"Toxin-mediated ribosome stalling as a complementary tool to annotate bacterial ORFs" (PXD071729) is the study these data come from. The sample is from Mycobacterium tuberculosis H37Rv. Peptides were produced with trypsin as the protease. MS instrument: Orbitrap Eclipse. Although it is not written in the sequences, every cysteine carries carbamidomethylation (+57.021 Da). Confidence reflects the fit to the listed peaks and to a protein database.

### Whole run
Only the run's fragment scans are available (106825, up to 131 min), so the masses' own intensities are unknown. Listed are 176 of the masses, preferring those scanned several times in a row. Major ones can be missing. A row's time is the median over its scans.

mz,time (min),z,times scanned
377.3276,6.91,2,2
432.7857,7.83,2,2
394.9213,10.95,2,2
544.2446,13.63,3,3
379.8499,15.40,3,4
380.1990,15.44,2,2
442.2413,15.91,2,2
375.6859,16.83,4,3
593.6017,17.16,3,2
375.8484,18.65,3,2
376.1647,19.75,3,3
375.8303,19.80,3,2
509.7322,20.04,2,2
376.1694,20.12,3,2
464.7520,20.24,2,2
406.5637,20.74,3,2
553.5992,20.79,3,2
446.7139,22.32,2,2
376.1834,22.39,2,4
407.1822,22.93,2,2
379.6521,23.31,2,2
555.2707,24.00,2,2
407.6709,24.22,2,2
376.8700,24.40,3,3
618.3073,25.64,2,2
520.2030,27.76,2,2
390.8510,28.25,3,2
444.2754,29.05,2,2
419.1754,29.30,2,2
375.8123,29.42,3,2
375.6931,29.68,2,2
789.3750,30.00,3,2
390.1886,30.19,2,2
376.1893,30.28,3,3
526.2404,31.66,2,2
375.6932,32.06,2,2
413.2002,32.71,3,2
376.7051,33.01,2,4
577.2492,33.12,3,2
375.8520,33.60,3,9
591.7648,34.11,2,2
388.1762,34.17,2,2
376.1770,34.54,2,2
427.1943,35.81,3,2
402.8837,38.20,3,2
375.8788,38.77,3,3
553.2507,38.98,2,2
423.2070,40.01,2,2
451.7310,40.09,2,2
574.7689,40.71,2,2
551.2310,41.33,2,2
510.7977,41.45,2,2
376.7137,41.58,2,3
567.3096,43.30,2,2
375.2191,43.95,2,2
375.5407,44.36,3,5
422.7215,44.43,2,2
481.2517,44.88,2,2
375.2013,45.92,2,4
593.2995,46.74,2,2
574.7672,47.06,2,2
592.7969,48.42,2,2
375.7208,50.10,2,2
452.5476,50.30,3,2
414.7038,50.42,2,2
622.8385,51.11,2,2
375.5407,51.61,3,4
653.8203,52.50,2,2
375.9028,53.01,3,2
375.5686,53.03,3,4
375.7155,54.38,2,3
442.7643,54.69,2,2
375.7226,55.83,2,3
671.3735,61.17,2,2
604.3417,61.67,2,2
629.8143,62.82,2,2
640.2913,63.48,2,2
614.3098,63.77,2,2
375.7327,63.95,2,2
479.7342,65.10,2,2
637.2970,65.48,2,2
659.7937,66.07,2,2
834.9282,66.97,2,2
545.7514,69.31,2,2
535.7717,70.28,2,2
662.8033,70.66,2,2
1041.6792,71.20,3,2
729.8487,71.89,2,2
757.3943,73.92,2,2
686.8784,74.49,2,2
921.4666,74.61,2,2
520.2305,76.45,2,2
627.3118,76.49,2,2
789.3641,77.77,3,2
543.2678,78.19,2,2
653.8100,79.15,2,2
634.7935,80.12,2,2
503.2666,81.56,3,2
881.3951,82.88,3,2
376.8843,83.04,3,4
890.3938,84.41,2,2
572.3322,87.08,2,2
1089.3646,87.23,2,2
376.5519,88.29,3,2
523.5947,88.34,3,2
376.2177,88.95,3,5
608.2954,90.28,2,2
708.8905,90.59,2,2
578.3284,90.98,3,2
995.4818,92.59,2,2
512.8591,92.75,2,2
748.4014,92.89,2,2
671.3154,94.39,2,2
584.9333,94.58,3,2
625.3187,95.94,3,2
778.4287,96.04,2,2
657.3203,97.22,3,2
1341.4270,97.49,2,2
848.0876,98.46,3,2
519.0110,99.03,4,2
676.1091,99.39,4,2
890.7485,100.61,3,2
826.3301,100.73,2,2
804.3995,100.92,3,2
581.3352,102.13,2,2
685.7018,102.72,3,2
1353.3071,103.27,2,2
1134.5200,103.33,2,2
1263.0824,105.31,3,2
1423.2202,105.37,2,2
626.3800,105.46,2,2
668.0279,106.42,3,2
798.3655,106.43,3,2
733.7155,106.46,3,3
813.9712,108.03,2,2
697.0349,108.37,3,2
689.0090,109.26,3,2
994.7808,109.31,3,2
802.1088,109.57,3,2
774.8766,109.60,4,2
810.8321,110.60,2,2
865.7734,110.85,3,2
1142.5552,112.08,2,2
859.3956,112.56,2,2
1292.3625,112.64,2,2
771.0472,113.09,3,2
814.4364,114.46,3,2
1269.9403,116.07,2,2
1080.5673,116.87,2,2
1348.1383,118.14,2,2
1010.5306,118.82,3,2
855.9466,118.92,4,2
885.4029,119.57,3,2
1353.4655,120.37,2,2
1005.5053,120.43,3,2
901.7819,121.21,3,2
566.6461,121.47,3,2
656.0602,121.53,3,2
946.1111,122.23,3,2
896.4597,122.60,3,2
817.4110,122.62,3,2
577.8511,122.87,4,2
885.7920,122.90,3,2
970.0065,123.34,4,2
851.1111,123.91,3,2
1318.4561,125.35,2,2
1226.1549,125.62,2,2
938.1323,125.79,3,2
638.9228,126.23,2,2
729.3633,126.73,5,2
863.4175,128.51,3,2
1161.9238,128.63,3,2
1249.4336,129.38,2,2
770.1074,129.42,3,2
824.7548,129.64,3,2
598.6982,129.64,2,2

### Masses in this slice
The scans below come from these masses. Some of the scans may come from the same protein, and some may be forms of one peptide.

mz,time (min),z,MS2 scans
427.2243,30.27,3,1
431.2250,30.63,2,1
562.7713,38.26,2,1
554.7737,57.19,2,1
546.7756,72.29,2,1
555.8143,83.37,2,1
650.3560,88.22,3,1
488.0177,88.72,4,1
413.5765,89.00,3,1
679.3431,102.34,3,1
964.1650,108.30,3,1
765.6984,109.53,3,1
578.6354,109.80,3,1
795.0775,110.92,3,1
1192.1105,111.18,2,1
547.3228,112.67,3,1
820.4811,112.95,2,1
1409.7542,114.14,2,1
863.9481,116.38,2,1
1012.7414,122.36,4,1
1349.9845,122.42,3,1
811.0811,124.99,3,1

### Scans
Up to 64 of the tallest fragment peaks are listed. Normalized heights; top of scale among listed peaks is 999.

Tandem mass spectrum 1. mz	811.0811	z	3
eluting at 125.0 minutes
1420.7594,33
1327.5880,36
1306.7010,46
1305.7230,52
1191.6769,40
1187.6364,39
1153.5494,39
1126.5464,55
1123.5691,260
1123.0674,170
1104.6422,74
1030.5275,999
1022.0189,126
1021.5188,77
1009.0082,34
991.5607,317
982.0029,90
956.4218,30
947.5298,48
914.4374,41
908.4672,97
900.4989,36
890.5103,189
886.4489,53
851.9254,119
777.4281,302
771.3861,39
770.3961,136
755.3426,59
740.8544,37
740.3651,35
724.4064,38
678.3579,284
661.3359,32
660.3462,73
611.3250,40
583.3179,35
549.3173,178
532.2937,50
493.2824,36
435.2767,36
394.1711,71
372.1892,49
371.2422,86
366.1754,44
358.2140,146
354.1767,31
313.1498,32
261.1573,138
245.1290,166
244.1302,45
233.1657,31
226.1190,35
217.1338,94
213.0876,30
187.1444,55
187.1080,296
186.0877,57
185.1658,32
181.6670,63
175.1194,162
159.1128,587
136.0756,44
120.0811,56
Candidate: SVGQPFLYPDNSLTLVENFLR with a sodium ion in place of a proton (+21.982 Da) (unlocalised)
Confidence: 90%
Source protein: Citrate synthase 1 (gltA2, P9WPD5)
Fragment assignments: 175.1194 is y1 | 435.2767 is y3 | 549.3173 is y4 | 678.3579 is y5 | 777.4281 is y6 | 890.5103 is y7 | 991.5607 is y8 | 1104.6422 is y9 | 1191.6769 is y10 | 1305.7230 is y11 | 770.3961 is y13++ | 851.9254 is y14++ | 908.4672 is y15++ | 982.0029 is y16++ | 1030.5275 is y17++ | 1123.0674 is y19++ | 187.1080 is b2 | 244.1302 is b3 | 372.1892 is b4 | 1327.5880 is b12 | 532.2937 is y4-NH3 | 660.3462 is y5-H2O | 661.3359 is y5-NH3 | 1021.5188 is y17-H2O++ | 1022.0189 is y17-NH3++ | 226.1190 is b3-H2O | 354.1767 is b4-H2O | 159.1128 is a2 | 186.0877 is internal GQ | 217.1338 is internal PF-CO | 245.1290 is internal PF | 358.2140 is internal PFL | 755.3426 is internal PFLYPD(+21.98) | 120.0811 is F immonium | 136.0756 is Y immonium | 1123.5691 is y19++ isotope

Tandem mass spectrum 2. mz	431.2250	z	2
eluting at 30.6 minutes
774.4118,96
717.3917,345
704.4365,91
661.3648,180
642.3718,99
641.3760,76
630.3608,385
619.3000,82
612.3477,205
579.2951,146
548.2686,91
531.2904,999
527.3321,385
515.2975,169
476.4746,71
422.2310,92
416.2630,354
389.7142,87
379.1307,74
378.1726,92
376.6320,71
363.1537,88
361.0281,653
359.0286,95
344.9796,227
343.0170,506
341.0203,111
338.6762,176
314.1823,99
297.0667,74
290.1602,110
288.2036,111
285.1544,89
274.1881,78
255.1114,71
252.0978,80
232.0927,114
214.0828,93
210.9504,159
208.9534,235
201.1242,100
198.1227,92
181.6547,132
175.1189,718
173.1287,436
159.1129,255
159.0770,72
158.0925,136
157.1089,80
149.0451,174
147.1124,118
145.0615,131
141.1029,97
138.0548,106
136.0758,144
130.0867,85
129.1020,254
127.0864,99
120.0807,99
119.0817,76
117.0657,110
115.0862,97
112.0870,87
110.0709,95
Candidate: SGSVDQLR
Confidence: 99%
Source protein: Nucleoside triphosphate pyrophosphohydrolase (mazG, P96379)
Fragment assignments: 175.1189 is y1 | 288.2036 is y2 | 416.2630 is y3 | 531.2904 is y4 | 630.3608 is y5 | 717.3917 is y6 | 774.4118 is y7 | 145.0615 is b2 | 232.0927 is b3 | 157.1089 is y1-H2O | 158.0925 is y1-NH3 | 612.3477 is y5-H2O | 214.0828 is b3-H2O | 117.0657 is a2 | 112.0870 is R-NH3 immonium

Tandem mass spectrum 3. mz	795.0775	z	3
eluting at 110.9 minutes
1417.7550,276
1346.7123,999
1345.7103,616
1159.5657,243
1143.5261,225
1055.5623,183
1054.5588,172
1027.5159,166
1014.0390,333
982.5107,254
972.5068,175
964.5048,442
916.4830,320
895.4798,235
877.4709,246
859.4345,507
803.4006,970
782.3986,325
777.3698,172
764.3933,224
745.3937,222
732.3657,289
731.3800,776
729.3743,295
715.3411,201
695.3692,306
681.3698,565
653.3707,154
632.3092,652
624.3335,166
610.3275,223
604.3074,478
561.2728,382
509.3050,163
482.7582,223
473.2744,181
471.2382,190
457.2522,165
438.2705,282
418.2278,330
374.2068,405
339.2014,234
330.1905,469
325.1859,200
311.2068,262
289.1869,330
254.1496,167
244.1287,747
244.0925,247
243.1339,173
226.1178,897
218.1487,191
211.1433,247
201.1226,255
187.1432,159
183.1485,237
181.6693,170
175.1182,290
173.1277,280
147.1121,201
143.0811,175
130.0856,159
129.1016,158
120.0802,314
Candidate: APGVLAGESISLEDQLAQWEAAK
Confidence: 99%
Source protein: Nucleoside triphosphate pyrophosphohydrolase (mazG, P96379)
Fragment assignments: 147.1121 is y1 | 218.1487 is y2 | 289.1869 is y3 | 418.2278 is y4 | 604.3074 is y5 | 732.3657 is y6 | 803.4006 is y7 | 916.4830 is y8 | 1159.5657 is y10 | 226.1178 is b3 | 325.1859 is b4 | 438.2705 is b5 | 509.3050 is b6 | 695.3692 is b8 | 782.3986 is b9 | 895.4798 is b10 | 982.5107 is b11 | 129.1016 is y1-H2O | 130.0856 is y1-NH3 | 201.1226 is y2-NH3 | 715.3411 is y6-NH3 | 1027.5159 is y9-NH3 | 764.3933 is b9-H2O | 877.4709 is b10-H2O | 964.5048 is b11-H2O | 254.1496 is internal PGV
Probably co-isolated: AATLPIYVHAPYLINLASANNR (3+), giving 143.0811 is b2 | 175.1182 is y1 | 244.1287 is b3 | 561.2728 is y5 | 632.3092 is y6 | 745.3937 is y7 | 859.4345 is y8 | 1345.7103 is y12

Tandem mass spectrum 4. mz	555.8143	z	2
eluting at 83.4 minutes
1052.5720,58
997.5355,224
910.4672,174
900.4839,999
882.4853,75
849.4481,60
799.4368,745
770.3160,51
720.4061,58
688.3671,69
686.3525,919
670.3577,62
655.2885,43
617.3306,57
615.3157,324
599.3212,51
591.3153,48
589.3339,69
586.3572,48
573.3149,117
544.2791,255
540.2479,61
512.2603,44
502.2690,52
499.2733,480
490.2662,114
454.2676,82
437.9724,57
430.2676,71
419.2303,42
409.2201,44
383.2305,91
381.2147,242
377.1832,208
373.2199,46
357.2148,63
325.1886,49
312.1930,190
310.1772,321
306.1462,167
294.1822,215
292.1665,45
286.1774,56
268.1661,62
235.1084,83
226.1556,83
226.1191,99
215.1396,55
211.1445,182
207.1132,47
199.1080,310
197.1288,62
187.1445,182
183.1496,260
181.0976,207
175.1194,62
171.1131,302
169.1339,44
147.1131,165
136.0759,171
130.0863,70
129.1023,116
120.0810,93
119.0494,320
Candidate: LPTIAAYAYK
Confidence: 99%
Source protein: Citrate synthase 1 (gltA2, P9WPD5)
Fragment assignments: 147.1131 is y1 | 310.1772 is y2 | 381.2147 is y3 | 544.2791 is y4 | 615.3157 is y5 | 686.3525 is y6 | 799.4368 is y7 | 900.4839 is y8 | 997.5355 is y9 | 499.2733 is y9++ | 211.1445 is b2 | 312.1930 is b3 | 129.1023 is y1-H2O | 130.0863 is y1-NH3 | 292.1665 is y2-H2O | 490.2662 is y9-H2O++ | 294.1822 is b3-H2O | 183.1496 is a2 | 171.1131 is internal PT-CO | 181.0976 is internal PT-H2O | 187.1445 is internal TI-CO | 197.1288 is internal TI-H2O | 199.1080 is internal PT | 207.1132 is internal AY-CO | 215.1396 is internal TI | 235.1084 is internal AY | 268.1661 is internal TIA-H2O | 286.1774 is internal TIA | 306.1462 is internal AAY | 357.2148 is internal TIAA | 377.1832 is internal AAYA | 383.2305 is internal PTIA | 419.2303 is internal IAAY | 454.2676 is internal PTIAA | 617.3306 is internal PTIAAY | 136.0759 is Y immonium

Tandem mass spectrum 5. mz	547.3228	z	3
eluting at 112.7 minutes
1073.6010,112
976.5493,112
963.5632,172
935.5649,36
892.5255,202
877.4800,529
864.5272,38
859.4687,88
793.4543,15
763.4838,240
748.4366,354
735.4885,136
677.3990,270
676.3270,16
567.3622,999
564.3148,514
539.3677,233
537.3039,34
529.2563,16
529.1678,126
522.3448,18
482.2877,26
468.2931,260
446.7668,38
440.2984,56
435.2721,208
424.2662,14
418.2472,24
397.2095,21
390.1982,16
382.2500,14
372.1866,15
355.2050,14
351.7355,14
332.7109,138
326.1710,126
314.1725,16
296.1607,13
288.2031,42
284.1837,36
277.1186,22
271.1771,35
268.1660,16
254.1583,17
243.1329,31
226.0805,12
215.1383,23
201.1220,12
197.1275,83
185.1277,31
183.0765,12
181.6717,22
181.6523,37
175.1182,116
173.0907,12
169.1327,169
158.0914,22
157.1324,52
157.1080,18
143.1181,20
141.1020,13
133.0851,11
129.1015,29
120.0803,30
Candidate: RPTLVPVEAIEFLR
Confidence: 99%
Source protein: Nucleoside triphosphate pyrophosphohydrolase (mazG, P96379)
Fragment assignments: 175.1182 is y1 | 288.2031 is y2 | 435.2721 is y3 | 564.3148 is y4 | 677.3990 is y5 | 748.4366 is y6 | 877.4800 is y7 | 976.5493 is y8 | 1073.6010 is y9 | 537.3039 is y9++ | 254.1583 is b2 | 468.2931 is b4 | 567.3622 is b5 | 284.1837 is b5++ | 332.7109 is b6++ | 763.4838 is b7 | 382.2500 is b7++ | 892.5255 is b8 | 446.7668 is b8++ | 963.5632 is b9 | 482.2877 is b9++ | 157.1080 is y1-H2O | 158.0914 is y1-NH3 | 271.1771 is y2-NH3 | 418.2472 is y3-NH3 | 859.4687 is y7-H2O | 440.2984 is a4 | 539.3677 is a5 | 735.4885 is a7 | 864.5272 is a8 | 935.5649 is a9 | 157.1324 is internal AI-CO | 169.1327 is internal VP-CO | 185.1277 is internal AI | 197.1275 is internal VP | 215.1383 is internal TL | 243.1329 is internal IE | 277.1186 is internal EF | 296.1607 is internal EAI-H2O | 314.1725 is internal EAI | 326.1710 is internal PVE | 397.2095 is internal PVEA | 120.0803 is F immonium

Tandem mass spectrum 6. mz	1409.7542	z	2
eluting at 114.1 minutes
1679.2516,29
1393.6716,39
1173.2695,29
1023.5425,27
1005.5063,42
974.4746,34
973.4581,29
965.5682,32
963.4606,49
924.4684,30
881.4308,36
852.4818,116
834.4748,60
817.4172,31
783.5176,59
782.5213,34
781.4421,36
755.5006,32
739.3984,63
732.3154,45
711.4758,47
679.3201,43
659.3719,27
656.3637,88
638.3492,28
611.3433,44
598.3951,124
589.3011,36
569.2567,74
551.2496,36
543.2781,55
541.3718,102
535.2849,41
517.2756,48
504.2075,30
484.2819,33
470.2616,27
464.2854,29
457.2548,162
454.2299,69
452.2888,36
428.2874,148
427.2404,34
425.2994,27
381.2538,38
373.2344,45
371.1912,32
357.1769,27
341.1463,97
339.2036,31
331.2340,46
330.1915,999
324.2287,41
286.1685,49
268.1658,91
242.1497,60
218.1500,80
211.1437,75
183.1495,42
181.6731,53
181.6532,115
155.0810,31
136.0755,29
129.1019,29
Candidate: YPGGEIDLQIVHATEGADGIALGPLLAK
Confidence: 90%
Source protein: Citrate synthase 1 (gltA2, P9WPD5)
Fragment assignments: 218.1500 is y2 | 331.2340 is y3 | 541.3718 is y5 | 598.3951 is y6 | 711.4758 is y7 | 782.5213 is y8 | 504.2075 is b5 | 732.3154 is b7 | 973.4581 is b9 | 129.1019 is y1-H2O | 136.0755 is Y immonium

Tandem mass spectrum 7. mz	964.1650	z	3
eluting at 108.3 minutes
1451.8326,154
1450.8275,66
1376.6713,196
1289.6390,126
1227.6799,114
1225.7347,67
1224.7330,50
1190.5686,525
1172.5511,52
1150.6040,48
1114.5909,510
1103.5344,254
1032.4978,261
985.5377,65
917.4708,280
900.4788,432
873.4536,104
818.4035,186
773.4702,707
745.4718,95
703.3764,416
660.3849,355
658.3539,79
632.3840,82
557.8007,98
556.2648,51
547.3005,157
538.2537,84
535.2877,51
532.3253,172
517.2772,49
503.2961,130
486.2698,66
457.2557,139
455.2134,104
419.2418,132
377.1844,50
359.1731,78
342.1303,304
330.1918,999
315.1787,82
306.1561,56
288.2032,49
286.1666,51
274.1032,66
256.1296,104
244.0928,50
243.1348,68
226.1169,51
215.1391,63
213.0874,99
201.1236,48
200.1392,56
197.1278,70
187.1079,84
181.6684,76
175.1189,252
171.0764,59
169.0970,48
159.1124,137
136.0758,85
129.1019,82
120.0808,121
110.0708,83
Candidate: AGLPAHLIPDEITSVSVSADVDAENTLR
Confidence: 99%
Source protein: Nucleoside triphosphate pyrophosphohydrolase (mazG, P96379)
Fragment assignments: 175.1189 is y1 | 288.2032 is y2 | 503.2961 is y4 | 703.3764 is y6 | 818.4035 is y7 | 917.4708 is y8 | 1032.4978 is y9 | 1103.5344 is y10 | 1190.5686 is y11 | 1289.6390 is y12 | 1376.6713 is y13 | 547.3005 is b6 | 660.3849 is b7 | 773.4702 is b8 | 1114.5909 is b11 | 557.8007 is b11++ | 1227.6799 is b12 | 486.2698 is y4-NH3 | 1172.5511 is y11-H2O | 745.4718 is a8 | 159.1124 is internal SV-CO | 169.0970 is internal PA | 187.1079 is internal SV | 197.1278 is internal IT-H2O | 213.0874 is internal PD | 215.1391 is internal IT | 243.1348 is internal EI | 244.0928 is internal EN | 274.1032 is internal SAD | 306.1561 is internal PAH | 342.1303 is internal PDE | 419.2418 is internal LPAH | 455.2134 is internal IPDE | 532.3253 is internal PAHLI | 556.2648 is internal PDEIT | 110.0708 is H immonium

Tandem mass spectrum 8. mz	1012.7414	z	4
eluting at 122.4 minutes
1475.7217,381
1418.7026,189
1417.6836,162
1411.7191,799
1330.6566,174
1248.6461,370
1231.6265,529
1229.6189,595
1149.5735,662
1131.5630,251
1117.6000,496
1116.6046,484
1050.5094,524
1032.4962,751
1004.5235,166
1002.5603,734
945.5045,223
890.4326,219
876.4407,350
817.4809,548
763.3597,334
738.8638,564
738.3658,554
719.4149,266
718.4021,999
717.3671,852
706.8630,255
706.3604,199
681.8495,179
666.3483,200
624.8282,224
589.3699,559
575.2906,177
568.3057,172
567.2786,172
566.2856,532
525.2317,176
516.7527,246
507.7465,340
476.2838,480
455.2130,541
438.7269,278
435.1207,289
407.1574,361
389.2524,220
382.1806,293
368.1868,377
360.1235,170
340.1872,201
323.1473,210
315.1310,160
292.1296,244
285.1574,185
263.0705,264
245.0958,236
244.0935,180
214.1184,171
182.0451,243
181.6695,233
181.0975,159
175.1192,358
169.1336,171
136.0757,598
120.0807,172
Candidate: NAHPM(+15.99)PVLSSVVNALSAYYQDALDPM(+15.99)DNGQVELSTIR
Confidence: 99%
Source protein: Citrate synthase 1 (gltA2, P9WPD5)
Fragment assignments: 175.1192 is y1 | 389.2524 is y3 | 476.2838 is y4 | 589.3699 is y5 | 817.4809 is y7 | 1002.5603 is y9 | 1116.6046 is y10 | 1231.6265 is y11 | 1475.7217 is y13 | 738.3658 is y13++ | 323.1473 is b3 | 763.3597 is b7 | 382.1806 is b7++ | 876.4407 is b8 | 438.7269 is b8++ | 1050.5094 is b10 | 1149.5735 is b11 | 575.2906 is b11++ | 1248.6461 is b12 | 624.8282 is b12++ | 681.8495 is b13++ | 717.3671 is b14++ | 1229.6189 is b23++ | 1411.7191 is y13-CH4SO | 706.3604 is y13-CH4SO++ | 1032.4962 is b10-H2O | 516.7527 is b10-H2O++ | 1131.5630 is b11-H2O | 566.2856 is b11-H2O++ | 214.1184 is internal VN | 244.0935 is internal QD | 245.0958 is internal PM(+15.99) | 263.0705 is internal M(+15.99)D | 285.1574 is internal VNA | 292.1296 is internal YQ | 315.1310 is internal QDA | 360.1235 is internal DPM(+15.99) | 407.1574 is internal YQD | 136.0757 is Y immonium | 706.8630 is y13-CH4SO++ isotope | 738.8638 is y13++ isotope | 1117.6000 is y10 isotope

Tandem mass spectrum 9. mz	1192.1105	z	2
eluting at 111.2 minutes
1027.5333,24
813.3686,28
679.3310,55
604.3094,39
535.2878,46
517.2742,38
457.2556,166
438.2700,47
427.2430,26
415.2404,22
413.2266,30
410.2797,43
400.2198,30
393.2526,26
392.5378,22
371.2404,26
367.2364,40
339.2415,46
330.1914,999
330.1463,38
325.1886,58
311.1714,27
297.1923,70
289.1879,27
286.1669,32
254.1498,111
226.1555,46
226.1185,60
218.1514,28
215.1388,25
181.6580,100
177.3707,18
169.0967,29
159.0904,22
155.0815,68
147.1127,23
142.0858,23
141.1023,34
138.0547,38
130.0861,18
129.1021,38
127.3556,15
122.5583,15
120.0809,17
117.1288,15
The same neutral mass as scan 3, in a different charge state and at about the same time. Recurring here: scan 3's b3, b4, b5, y1, y2, y3 and y5.
Candidate: APGVLAGESISLEDQLAQWEAAK
Confidence: 90%
Source protein: Nucleoside triphosphate pyrophosphohydrolase (mazG, P96379)
Fragment assignments: 147.1127 is y1 | 218.1514 is y2 | 289.1879 is y3 | 604.3094 is y5 | 169.0967 is b2 | 226.1185 is b3 | 325.1886 is b4 | 438.2700 is b5 | 129.1021 is y1-H2O | 130.0861 is y1-NH3 | 400.2198 is y4-H2O | 1027.5333 is y9-NH3 | 141.1023 is a2 | 297.1923 is a4 | 159.0904 is W immonium

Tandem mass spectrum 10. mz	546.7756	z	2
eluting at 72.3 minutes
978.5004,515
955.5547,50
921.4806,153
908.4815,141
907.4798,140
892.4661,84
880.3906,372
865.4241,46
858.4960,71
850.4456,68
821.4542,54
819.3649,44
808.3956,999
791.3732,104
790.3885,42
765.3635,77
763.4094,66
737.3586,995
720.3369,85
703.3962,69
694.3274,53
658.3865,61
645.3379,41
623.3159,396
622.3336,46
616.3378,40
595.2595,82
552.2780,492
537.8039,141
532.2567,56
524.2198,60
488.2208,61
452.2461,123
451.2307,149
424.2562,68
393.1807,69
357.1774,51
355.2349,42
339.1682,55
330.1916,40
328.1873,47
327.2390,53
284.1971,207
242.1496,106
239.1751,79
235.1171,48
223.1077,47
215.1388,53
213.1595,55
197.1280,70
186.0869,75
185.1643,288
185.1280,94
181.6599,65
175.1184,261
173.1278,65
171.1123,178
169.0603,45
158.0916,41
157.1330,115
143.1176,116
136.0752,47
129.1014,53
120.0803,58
Candidate: LVDAVAMMDK
Confidence: 90%
Source protein: Nucleoside triphosphate pyrophosphohydrolase (mazG, P96379)
Fragment assignments: 393.1807 is y3 | 524.2198 is y4 | 595.2595 is y5 | 694.3274 is y6 | 765.3635 is y7 | 880.3906 is y8 | 213.1595 is b2 | 328.1873 is b3 | 129.1014 is y1-H2O | 185.1643 is a2
Probably co-isolated: LGLANATFER (2+), giving 171.1123 is b2 | 175.1184 is y1 | 284.1971 is b3 | 355.2349 is b4 | 451.2307 is y3 | 552.2780 is y4 | 623.3159 is y5 | 737.3586 is y6 | 808.3956 is y7 | 921.4806 is y8 | 978.5004 is y9

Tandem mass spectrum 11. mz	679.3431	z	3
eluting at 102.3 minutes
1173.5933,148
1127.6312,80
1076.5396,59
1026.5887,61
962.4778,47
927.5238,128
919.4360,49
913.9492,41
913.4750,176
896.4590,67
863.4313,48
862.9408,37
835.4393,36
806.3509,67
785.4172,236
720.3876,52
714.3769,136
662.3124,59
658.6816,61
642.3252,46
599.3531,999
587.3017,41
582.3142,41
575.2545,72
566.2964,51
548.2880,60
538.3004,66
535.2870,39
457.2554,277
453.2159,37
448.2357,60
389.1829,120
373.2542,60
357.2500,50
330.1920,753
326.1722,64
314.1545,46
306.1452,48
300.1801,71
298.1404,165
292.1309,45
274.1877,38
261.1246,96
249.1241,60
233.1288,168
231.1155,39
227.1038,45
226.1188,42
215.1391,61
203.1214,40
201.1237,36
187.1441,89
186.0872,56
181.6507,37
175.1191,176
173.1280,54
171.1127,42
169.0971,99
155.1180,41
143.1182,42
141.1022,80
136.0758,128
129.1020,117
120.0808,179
Candidate: LTFGFPAEPYQADPEVVR
Confidence: 99%
Source protein: Citrate synthase 1 (gltA2, P9WPD5)
Fragment assignments: 175.1191 is y1 | 274.1877 is y2 | 373.2542 is y3 | 599.3531 is y5 | 300.1801 is y5++ | 714.3769 is y6 | 785.4172 is y7 | 913.4750 is y8 | 1076.5396 is y9 | 1173.5933 is y10 | 587.3017 is y10++ | 215.1391 is b2 | 566.2964 is b5 | 863.4313 is b8 | 448.2357 is y8-H2O++ | 548.2880 is b5-H2O | 187.1441 is a2 | 538.3004 is a5 | 835.4393 is a8 | 141.1022 is internal PA-CO | 169.0971 is internal PA | 227.1038 is internal EP | 231.1155 is internal TF-H2O | 233.1288 is internal PY-CO | 249.1241 is internal TF | 261.1246 is internal PY | 292.1309 is internal YQ | 298.1404 is internal PAE | 306.1452 is internal TFG | 326.1722 is internal PEV | 389.1829 is internal PYQ | 453.2159 is internal TFGF | 120.0808 is F immonium | 136.0758 is Y immonium

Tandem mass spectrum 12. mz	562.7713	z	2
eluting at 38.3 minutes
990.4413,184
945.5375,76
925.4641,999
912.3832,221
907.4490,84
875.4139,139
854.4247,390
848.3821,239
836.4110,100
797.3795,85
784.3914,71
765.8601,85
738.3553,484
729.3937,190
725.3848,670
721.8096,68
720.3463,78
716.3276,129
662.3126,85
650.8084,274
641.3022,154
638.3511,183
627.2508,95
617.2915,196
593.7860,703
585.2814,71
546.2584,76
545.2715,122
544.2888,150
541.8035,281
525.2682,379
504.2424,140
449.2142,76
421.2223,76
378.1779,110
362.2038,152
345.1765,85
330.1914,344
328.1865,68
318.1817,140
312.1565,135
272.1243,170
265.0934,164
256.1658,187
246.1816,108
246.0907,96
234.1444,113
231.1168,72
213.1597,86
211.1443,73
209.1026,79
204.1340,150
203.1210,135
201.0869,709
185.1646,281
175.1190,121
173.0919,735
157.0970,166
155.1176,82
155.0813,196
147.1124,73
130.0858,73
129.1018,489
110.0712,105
Against scan 10, the neutral mass is about 31.99 Da heavier. The peaks in common include scan 10's b2 and b3. Moved by the same mass: that scan's y5 to 627.2508, y8 to 912.3832.
Candidate: LVDAVAM(+15.99)M(+15.99)DK
Confidence: 90%
Source protein: Nucleoside triphosphate pyrophosphohydrolase (mazG, P96379)
Fragment assignments: 147.1124 is y1 | 627.2508 is y5 | 912.3832 is y8 | 213.1597 is b2 | 328.1865 is b3 | 129.1018 is y1-H2O | 130.0858 is y1-NH3 | 345.1765 is y3-CH4SO | 662.3126 is y6-CH4SO | 848.3821 is y8-CH4SO | 185.1646 is a2
Probably co-isolated: GVVMNPVDHPHGGGEGK (3+), giving 157.0970 is b2 | 204.1340 is y2 | 256.1658 is b3 | 504.2424 is y6 | 641.3022 is y7 | 738.3553 is y8 | 875.4139 is y9 | 990.4413 is y10

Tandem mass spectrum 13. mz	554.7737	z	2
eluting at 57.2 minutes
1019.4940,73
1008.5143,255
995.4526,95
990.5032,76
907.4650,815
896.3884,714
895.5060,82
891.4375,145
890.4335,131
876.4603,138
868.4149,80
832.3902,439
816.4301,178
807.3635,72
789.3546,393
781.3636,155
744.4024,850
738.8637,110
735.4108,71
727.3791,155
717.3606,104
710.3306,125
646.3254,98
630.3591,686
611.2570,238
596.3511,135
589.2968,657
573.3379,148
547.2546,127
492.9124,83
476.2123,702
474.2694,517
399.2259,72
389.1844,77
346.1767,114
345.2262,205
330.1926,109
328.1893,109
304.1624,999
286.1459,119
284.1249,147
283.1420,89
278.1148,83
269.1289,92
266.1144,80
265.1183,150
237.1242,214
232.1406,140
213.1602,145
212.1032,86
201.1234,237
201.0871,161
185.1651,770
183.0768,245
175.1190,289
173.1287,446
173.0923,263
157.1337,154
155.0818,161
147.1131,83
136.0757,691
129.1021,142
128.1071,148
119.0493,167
Against scan 12, the neutral mass is about 16.00 Da lighter. Shared peaks include that scan's b2, b3 and y1. Moved by the same mass: scan 12's y5 to 611.2570, y8 to 896.3884.
Candidate: LVDAVAM(+15.99)MDK
Confidence: 50%
Close rivals: LVDAVAMM(+15.99)DK [50%]
The site of the modification is ambiguous.
Source protein: Nucleoside triphosphate pyrophosphohydrolase (mazG, P96379)
Fragment assignments for the leading candidate: 147.1131 is y1 | 611.2570 is y5 | 710.3306 is y6 | 781.3636 is y7 | 896.3884 is y8 | 995.4526 is y9 | 213.1602 is b2 | 328.1893 is b3 | 399.2259 is b4 | 129.1021 is y1-H2O | 547.2546 is y5-CH4SO | 646.3254 is y6-CH4SO | 717.3606 is y7-CH4SO | 832.3902 is y8-CH4SO | 185.1651 is a2
Probably co-isolated: VTYNGVEIGR (2+), giving 175.1190 is y1 | 201.1234 is b2 | 232.1406 is y2 | 345.2262 is y3 | 474.2694 is y4 | 573.3379 is y5 | 630.3591 is y6 | 744.4024 is y7 | 907.4650 is y8 | 1008.5143 is y9

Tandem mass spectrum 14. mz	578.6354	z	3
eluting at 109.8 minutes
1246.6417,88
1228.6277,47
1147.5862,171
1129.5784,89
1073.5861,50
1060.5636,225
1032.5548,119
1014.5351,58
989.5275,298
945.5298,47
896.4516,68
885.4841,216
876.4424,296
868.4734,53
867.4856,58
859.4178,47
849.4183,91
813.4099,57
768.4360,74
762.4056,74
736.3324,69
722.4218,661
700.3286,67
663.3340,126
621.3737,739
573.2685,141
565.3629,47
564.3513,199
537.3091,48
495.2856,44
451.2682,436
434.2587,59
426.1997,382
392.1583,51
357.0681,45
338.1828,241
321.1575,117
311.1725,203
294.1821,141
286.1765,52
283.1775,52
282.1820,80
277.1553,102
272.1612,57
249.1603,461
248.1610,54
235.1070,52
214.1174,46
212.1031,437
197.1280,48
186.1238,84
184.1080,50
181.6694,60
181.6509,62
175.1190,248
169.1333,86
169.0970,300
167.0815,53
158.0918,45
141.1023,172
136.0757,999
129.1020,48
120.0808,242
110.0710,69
Candidate: LYPNVDFYTGLIYR
Confidence: 99%
Source protein: Citrate synthase 1 (gltA2, P9WPD5)
Fragment assignments: 175.1190 is y1 | 338.1828 is y2 | 451.2682 is y3 | 564.3513 is y4 | 621.3737 is y5 | 722.4218 is y6 | 885.4841 is y7 | 1032.5548 is y8 | 1147.5862 is y9 | 1246.6417 is y10 | 277.1553 is b2 | 849.4183 is b7 | 158.0918 is y1-NH3 | 321.1575 is y2-NH3 | 1014.5351 is y8-H2O | 1129.5784 is y9-H2O | 249.1603 is a2 | 184.1080 is internal PN-CO | 186.1238 is internal NV-CO | 212.1031 is internal PN | 214.1174 is internal NV | 272.1612 is internal TGL | 311.1725 is internal PNV | 426.1997 is internal PNVD | 573.2685 is internal PNVDF | 736.3324 is internal PNVDFY | 120.0808 is F immonium | 136.0757 is Y immonium

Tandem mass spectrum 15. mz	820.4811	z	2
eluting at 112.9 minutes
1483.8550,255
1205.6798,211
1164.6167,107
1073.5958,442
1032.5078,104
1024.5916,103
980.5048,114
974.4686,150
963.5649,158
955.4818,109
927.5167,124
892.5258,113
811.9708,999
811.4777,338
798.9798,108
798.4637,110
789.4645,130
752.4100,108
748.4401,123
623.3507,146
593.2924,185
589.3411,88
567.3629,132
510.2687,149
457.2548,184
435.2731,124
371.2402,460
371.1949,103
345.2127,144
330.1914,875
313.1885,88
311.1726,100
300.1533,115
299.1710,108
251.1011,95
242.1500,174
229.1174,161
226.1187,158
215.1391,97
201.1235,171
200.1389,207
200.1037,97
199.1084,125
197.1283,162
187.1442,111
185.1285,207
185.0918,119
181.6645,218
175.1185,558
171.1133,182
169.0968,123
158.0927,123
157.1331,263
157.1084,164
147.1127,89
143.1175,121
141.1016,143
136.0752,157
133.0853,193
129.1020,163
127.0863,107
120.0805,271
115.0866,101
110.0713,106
Same neutral mass as scan 5, in a different charge state and at about the same time. Recurring here: that scan's b5, b8, b9, y1, y3, y6 and y9.
Candidate: RPTLVPVEAIEFLR
Confidence: 90%
Source protein: Nucleoside triphosphate pyrophosphohydrolase (mazG, P96379)
Fragment assignments: 175.1185 is y1 | 435.2731 is y3 | 748.4401 is y6 | 1073.5958 is y9 | 1483.8550 is y13 | 567.3629 is b5 | 892.5258 is b8 | 963.5649 is b9 | 1205.6798 is b11 | 157.1084 is y1-H2O | 158.0927 is y1-NH3 | 811.4777 is precursor-H2O++ | 811.9708 is precursor-NH3++ | 300.1533 is internal VEA | 120.0805 is F immonium

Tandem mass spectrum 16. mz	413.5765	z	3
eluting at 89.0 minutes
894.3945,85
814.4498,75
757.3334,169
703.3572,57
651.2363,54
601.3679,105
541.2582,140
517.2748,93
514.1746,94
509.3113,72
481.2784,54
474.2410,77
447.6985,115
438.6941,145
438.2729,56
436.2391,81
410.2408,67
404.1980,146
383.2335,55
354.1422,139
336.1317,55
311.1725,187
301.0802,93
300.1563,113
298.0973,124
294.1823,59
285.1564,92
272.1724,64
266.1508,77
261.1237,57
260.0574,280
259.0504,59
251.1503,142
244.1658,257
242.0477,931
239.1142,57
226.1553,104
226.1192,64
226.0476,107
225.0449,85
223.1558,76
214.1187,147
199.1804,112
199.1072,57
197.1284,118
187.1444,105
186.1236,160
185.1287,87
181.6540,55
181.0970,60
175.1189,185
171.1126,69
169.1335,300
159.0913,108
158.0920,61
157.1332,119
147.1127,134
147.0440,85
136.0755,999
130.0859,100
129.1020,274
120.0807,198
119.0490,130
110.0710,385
Against scan 4, the neutral mass is about 128.09 Da heavier. Recurring here: scan 4's y1. Moved by the same mass: that scan's y2 to 438.2729 (y3 here), y3 to 509.3113 (y4 here), y6 to 814.4498 (y7 here).
Candidate: LPTIAAYAYKK
Confidence: 90%
Source protein: Citrate synthase 1 (gltA2, P9WPD5)
Fragment assignments: 147.1127 is y1 | 438.2729 is y3 | 509.3113 is y4 | 814.4498 is y7 | 129.1020 is y1-H2O | 130.0859 is y1-NH3 | 294.1823 is b3-H2O | 136.0755 is Y immonium
Probably co-isolated: YPVNVALHTDHCPK (4+), giving 244.1658 is y2 | 261.1237 is b2 | 404.1980 is y3 | 541.2582 is y4 | 757.3334 is y6 | 894.3945 is y7

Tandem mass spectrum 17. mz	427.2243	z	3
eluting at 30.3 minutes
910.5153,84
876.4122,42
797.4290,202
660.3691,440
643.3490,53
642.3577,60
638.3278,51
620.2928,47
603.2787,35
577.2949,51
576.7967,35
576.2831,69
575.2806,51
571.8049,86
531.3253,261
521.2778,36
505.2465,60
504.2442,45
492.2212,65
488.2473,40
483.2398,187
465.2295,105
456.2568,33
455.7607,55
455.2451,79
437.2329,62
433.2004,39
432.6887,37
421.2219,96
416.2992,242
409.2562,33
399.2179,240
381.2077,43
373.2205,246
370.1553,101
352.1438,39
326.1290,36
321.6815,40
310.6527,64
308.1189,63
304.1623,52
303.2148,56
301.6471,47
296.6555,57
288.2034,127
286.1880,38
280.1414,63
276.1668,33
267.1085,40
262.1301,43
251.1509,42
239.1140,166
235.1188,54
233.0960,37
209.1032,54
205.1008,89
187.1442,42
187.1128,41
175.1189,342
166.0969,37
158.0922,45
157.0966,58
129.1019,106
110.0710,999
Candidate: HTMLHEDLKR
Confidence: 99%
Source protein: Citrate synthase 1 (gltA2, P9WPD5)
Fragment assignments: 175.1189 is y1 | 303.2148 is y2 | 416.2992 is y3 | 531.3253 is y4 | 660.3691 is y5 | 797.4290 is y6 | 399.2179 is y6++ | 910.5153 is y7 | 455.7607 is y7++ | 521.2778 is y8++ | 571.8049 is y9++ | 239.1140 is b2 | 370.1553 is b3 | 483.2398 is b4 | 620.2928 is b5 | 310.6527 is b5++ | 432.6887 is b7++ | 158.0922 is y1-NH3 | 286.1880 is y2-NH3 | 642.3577 is y5-H2O | 643.3490 is y5-NH3 | 321.6815 is y5-H2O++ | 352.1438 is b3-H2O | 465.2295 is b4-H2O | 301.6471 is b5-H2O++ | 455.2451 is a4 | 421.2219 is precursor-H2O+++ | 205.1008 is internal TM-CO | 233.0960 is internal TM | 251.1509 is internal LH | 267.1085 is internal HE | 110.0710 is H immonium
Probably co-isolated: LGPHTTADDPTR (3+), giving 276.1668 is y2 | 373.2205 is y3 | 488.2473 is y4 | 603.2787 is y5 | 876.4122 is y8

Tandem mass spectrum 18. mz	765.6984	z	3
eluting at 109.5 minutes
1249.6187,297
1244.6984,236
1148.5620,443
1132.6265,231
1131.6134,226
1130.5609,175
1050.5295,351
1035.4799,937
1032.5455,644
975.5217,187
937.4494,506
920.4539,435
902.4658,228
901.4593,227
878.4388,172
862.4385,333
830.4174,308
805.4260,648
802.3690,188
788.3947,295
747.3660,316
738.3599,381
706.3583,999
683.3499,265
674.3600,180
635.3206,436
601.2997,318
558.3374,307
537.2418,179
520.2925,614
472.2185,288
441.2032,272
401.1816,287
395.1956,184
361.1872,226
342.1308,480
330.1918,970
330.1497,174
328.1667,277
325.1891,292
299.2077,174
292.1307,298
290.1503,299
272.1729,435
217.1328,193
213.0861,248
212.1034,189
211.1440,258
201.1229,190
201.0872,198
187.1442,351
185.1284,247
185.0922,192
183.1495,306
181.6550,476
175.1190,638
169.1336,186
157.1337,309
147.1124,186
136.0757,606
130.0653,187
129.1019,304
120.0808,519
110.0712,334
Candidate: IAEDASQSPFTIDDVADTLMR
Confidence: 99%
Source protein: Nucleoside triphosphate pyrophosphohydrolase (mazG, P96379)
Fragment assignments: 175.1190 is y1 | 520.2925 is y4 | 635.3206 is y5 | 706.3583 is y6 | 805.4260 is y7 | 920.4539 is y8 | 1035.4799 is y9 | 1148.5620 is y10 | 1249.6187 is y11 | 747.3660 is y13++ | 185.1284 is b2 | 802.3690 is b8 | 788.3947 is y7-NH3 | 1130.5609 is y10-H2O | 738.3599 is y13-H2O++ | 157.1337 is a2 | 120.0808 is F immonium

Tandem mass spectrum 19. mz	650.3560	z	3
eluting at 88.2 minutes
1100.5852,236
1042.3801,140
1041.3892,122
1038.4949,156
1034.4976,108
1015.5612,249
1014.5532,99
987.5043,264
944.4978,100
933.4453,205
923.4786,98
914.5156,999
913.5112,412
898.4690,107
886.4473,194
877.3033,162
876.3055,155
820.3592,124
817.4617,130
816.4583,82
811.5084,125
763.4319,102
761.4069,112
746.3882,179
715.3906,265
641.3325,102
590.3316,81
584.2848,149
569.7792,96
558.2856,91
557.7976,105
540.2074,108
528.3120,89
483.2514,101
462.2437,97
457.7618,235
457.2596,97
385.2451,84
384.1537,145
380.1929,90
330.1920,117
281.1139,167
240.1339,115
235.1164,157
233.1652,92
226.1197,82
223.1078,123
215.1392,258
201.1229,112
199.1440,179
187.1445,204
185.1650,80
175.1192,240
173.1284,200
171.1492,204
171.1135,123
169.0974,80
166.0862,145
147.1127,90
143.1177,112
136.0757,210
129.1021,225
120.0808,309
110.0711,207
Candidate: KSVADDVHTGQPALALAQK
Confidence: 60%
Source protein: Nucleoside triphosphate pyrophosphohydrolase (mazG, P96379), if the peptide is right
Fragment assignments: 147.1127 is y1 | 811.5084 is y8 | 569.7792 is b11++ | 129.1021 is y1-H2O | 483.2514 is b5-H2O | 110.0711 is H immonium
Probably co-isolated: VAITPAGVAELTR (2+), giving 171.1135 is b2 | 175.1192 is y1 | 385.2451 is b4 | 816.4583 is y8 | 913.5112 is y9 | 1014.5532 is y10

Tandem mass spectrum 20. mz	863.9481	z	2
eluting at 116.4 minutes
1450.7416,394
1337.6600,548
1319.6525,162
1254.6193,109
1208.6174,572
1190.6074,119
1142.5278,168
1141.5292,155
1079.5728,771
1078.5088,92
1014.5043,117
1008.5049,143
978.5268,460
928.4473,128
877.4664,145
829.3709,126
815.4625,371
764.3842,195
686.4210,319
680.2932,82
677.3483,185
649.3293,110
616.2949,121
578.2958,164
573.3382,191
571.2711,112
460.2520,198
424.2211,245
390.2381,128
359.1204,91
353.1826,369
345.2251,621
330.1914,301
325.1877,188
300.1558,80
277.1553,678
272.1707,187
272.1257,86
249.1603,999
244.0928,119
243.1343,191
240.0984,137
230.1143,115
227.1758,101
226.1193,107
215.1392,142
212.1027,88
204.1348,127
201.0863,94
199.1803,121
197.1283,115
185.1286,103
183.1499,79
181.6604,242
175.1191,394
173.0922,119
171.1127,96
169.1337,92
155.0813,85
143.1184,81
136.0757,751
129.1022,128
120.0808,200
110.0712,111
Candidate: YLLEETYELLDAVR
Confidence: 99%
Source protein: Nucleoside triphosphate pyrophosphohydrolase (mazG, P96379)
Fragment assignments: 175.1191 is y1 | 345.2251 is y3 | 460.2520 is y4 | 573.3382 is y5 | 686.4210 is y6 | 815.4625 is y7 | 978.5268 is y8 | 1079.5728 is y9 | 1208.6174 is y10 | 1337.6600 is y11 | 1450.7416 is y12 | 277.1553 is b2 | 390.2381 is b3 | 1190.6074 is y10-H2O | 1319.6525 is y11-H2O | 249.1603 is a2 | 143.1184 is internal AV-CO | 171.1127 is internal AV | 199.1803 is internal LL-CO | 215.1392 is internal LE-CO | 227.1758 is internal LL | 243.1343 is internal LE | 300.1558 is internal LDA | 136.0757 is Y immonium
Probably co-isolated: AEASDVANAVLDGADALMLSGETSVGK (3+), giving 201.0863 is b2 | 204.1348 is y2 | 272.1257 is b3 | 677.3483 is y7 | 764.3842 is y8 | 829.3709 is b9 | 877.4664 is y9 | 1008.5049 is y10

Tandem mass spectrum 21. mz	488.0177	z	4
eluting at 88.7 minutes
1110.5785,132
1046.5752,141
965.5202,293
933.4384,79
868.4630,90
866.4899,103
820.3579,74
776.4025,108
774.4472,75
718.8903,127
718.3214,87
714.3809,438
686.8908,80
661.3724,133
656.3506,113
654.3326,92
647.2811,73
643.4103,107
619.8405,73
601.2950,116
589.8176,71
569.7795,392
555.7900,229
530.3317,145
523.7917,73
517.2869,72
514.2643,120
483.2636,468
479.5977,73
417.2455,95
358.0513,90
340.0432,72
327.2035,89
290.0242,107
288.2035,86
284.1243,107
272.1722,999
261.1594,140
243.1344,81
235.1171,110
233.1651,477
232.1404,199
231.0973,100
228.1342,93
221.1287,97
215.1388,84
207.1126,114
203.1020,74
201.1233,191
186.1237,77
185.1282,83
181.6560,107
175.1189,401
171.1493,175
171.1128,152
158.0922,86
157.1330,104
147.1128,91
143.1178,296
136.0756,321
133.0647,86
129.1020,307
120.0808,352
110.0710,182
Candidate: KSVADDVHTGQPALALAQK
Confidence: 60%
Source protein: Nucleoside triphosphate pyrophosphohydrolase (mazG, P96379), if the peptide is right
Fragment assignments: 147.1128 is y1 | 530.3317 is y5 | 643.4103 is y6 | 569.7795 is b11++ | 129.1020 is y1-H2O | 483.2636 is b5-H2O | 110.0710 is H immonium

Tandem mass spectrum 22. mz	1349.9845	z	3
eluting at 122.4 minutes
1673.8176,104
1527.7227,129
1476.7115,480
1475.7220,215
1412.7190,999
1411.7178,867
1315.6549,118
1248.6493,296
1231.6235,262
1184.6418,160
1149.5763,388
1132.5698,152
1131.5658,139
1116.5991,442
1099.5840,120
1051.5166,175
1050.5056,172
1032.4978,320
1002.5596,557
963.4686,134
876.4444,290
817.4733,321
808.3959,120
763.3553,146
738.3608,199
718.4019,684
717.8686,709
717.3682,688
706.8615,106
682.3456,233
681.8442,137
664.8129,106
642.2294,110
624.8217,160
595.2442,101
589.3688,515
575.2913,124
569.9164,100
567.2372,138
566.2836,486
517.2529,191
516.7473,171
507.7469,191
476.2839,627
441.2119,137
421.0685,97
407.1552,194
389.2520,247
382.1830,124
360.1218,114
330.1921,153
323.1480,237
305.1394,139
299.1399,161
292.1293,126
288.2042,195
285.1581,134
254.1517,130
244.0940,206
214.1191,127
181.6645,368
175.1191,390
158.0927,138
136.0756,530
Same neutral mass as scan 8, at another charge and at about the same time. Shared peaks include scan 8's y4, y5, y7, y9, y10, y11, y13 and y13++.
Candidate: NAHPM(+15.99)PVLSSVVNALSAYYQDALDPM(+15.99)DNGQVELSTIR
Confidence: 99%
Source protein: Citrate synthase 1 (gltA2, P9WPD5)
Fragment assignments: 175.1191 is y1 | 288.2042 is y2 | 389.2520 is y3 | 476.2839 is y4 | 589.3688 is y5 | 718.4019 is y6 | 817.4733 is y7 | 1002.5596 is y9 | 1116.5991 is y10 | 1231.6235 is y11 | 1475.7220 is y13 | 738.3608 is y13++ | 323.1480 is b3 | 567.2372 is b5 | 763.3553 is b7 | 382.1830 is b7++ | 876.4444 is b8 | 963.4686 is b9 | 1050.5056 is b10 | 1149.5763 is b11 | 575.2913 is b11++ | 1248.6493 is b12 | 624.8217 is b12++ | 681.8442 is b13++ | 717.3682 is b14++ | 1099.5840 is y10-NH3 | 1411.7178 is y13-CH4SO | 305.1394 is b3-H2O | 1032.4978 is b10-H2O | 516.7473 is b10-H2O++ | 1131.5658 is b11-H2O | 566.2836 is b11-H2O++ | 1184.6418 is b12-CH4SO | 158.0927 is a2 | 214.1191 is internal VN | 244.0940 is internal QD | 285.1581 is internal VNA | 292.1293 is internal YQ | 360.1218 is internal DPM(+15.99) | 407.1552 is internal YQD | 136.0756 is Y immonium | 517.2529 is b10-H2O++ isotope | 717.8686 is b14++ isotope | 1051.5166 is b10 isotope | 1132.5698 is b11-H2O isotope | 1412.7190 is y13-CH4SO isotope

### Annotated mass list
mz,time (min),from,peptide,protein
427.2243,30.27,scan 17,HTMLHEDLKR,gltA2
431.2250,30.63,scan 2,SGSVDQLR,mazG
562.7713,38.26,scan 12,LVDAVAM(+15.99)M(+15.99)DK,mazG
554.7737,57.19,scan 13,LVDAVAM(+15.99)MDK (site uncertain),mazG
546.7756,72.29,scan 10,LVDAVAMMDK,mazG
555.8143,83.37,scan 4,LPTIAAYAYK,gltA2
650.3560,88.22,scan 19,KSVADDVHTGQPALALAQK (uncertain),"mazG, if the peptide is right"
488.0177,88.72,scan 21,KSVADDVHTGQPALALAQK (uncertain),"mazG, if the peptide is right"
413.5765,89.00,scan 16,LPTIAAYAYKK,gltA2
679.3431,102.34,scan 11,LTFGFPAEPYQADPEVVR,gltA2
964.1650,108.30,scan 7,AGLPAHLIPDEITSVSVSADVDAENTLR,mazG
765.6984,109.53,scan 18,IAEDASQSPFTIDDVADTLMR,mazG
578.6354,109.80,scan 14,LYPNVDFYTGLIYR,gltA2
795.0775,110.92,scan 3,APGVLAGESISLEDQLAQWEAAK,mazG
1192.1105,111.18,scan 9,APGVLAGESISLEDQLAQWEAAK,mazG
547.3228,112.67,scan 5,RPTLVPVEAIEFLR,mazG
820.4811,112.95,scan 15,RPTLVPVEAIEFLR,mazG
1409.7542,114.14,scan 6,YPGGEIDLQIVHATEGADGIALGPLLAK,gltA2
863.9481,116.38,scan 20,YLLEETYELLDAVR,mazG
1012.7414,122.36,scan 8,NAHPM(+15.99)PVLSSVVNALSAYYQDALDPM(+15.99)DNGQVELSTIR,gltA2
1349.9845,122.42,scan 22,NAHPM(+15.99)PVLSSVVNALSAYYQDALDPM(+15.99)DNGQVELSTIR,gltA2
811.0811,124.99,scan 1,SVGQPFLYPDNSLTLVENFLR with a sodium ion in place of a proton (+21.982 Da); the site is not settled,gltA2

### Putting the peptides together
- Scans 1, 4, 6, 8, 11, 14, 16, 17 and 22: 8 peptides of Citrate synthase 1 (gltA2, P9WPD5). These scans cover residues 12-39, 113-122, 130-166, 171-220 and 361-374 of its 431 residues.
- Scans 2, 3, 5, 7, 9, 10, 12, 13, 15, 18 and 20: 7 peptides of Nucleoside triphosphate pyrophosphohydrolase (mazG, P96379). These scans cover residues 10-23, 87-96, 115-136, 152-172, 178-200 and 233-260 of its 325 residues. Scans 19 and 21 may belong here too.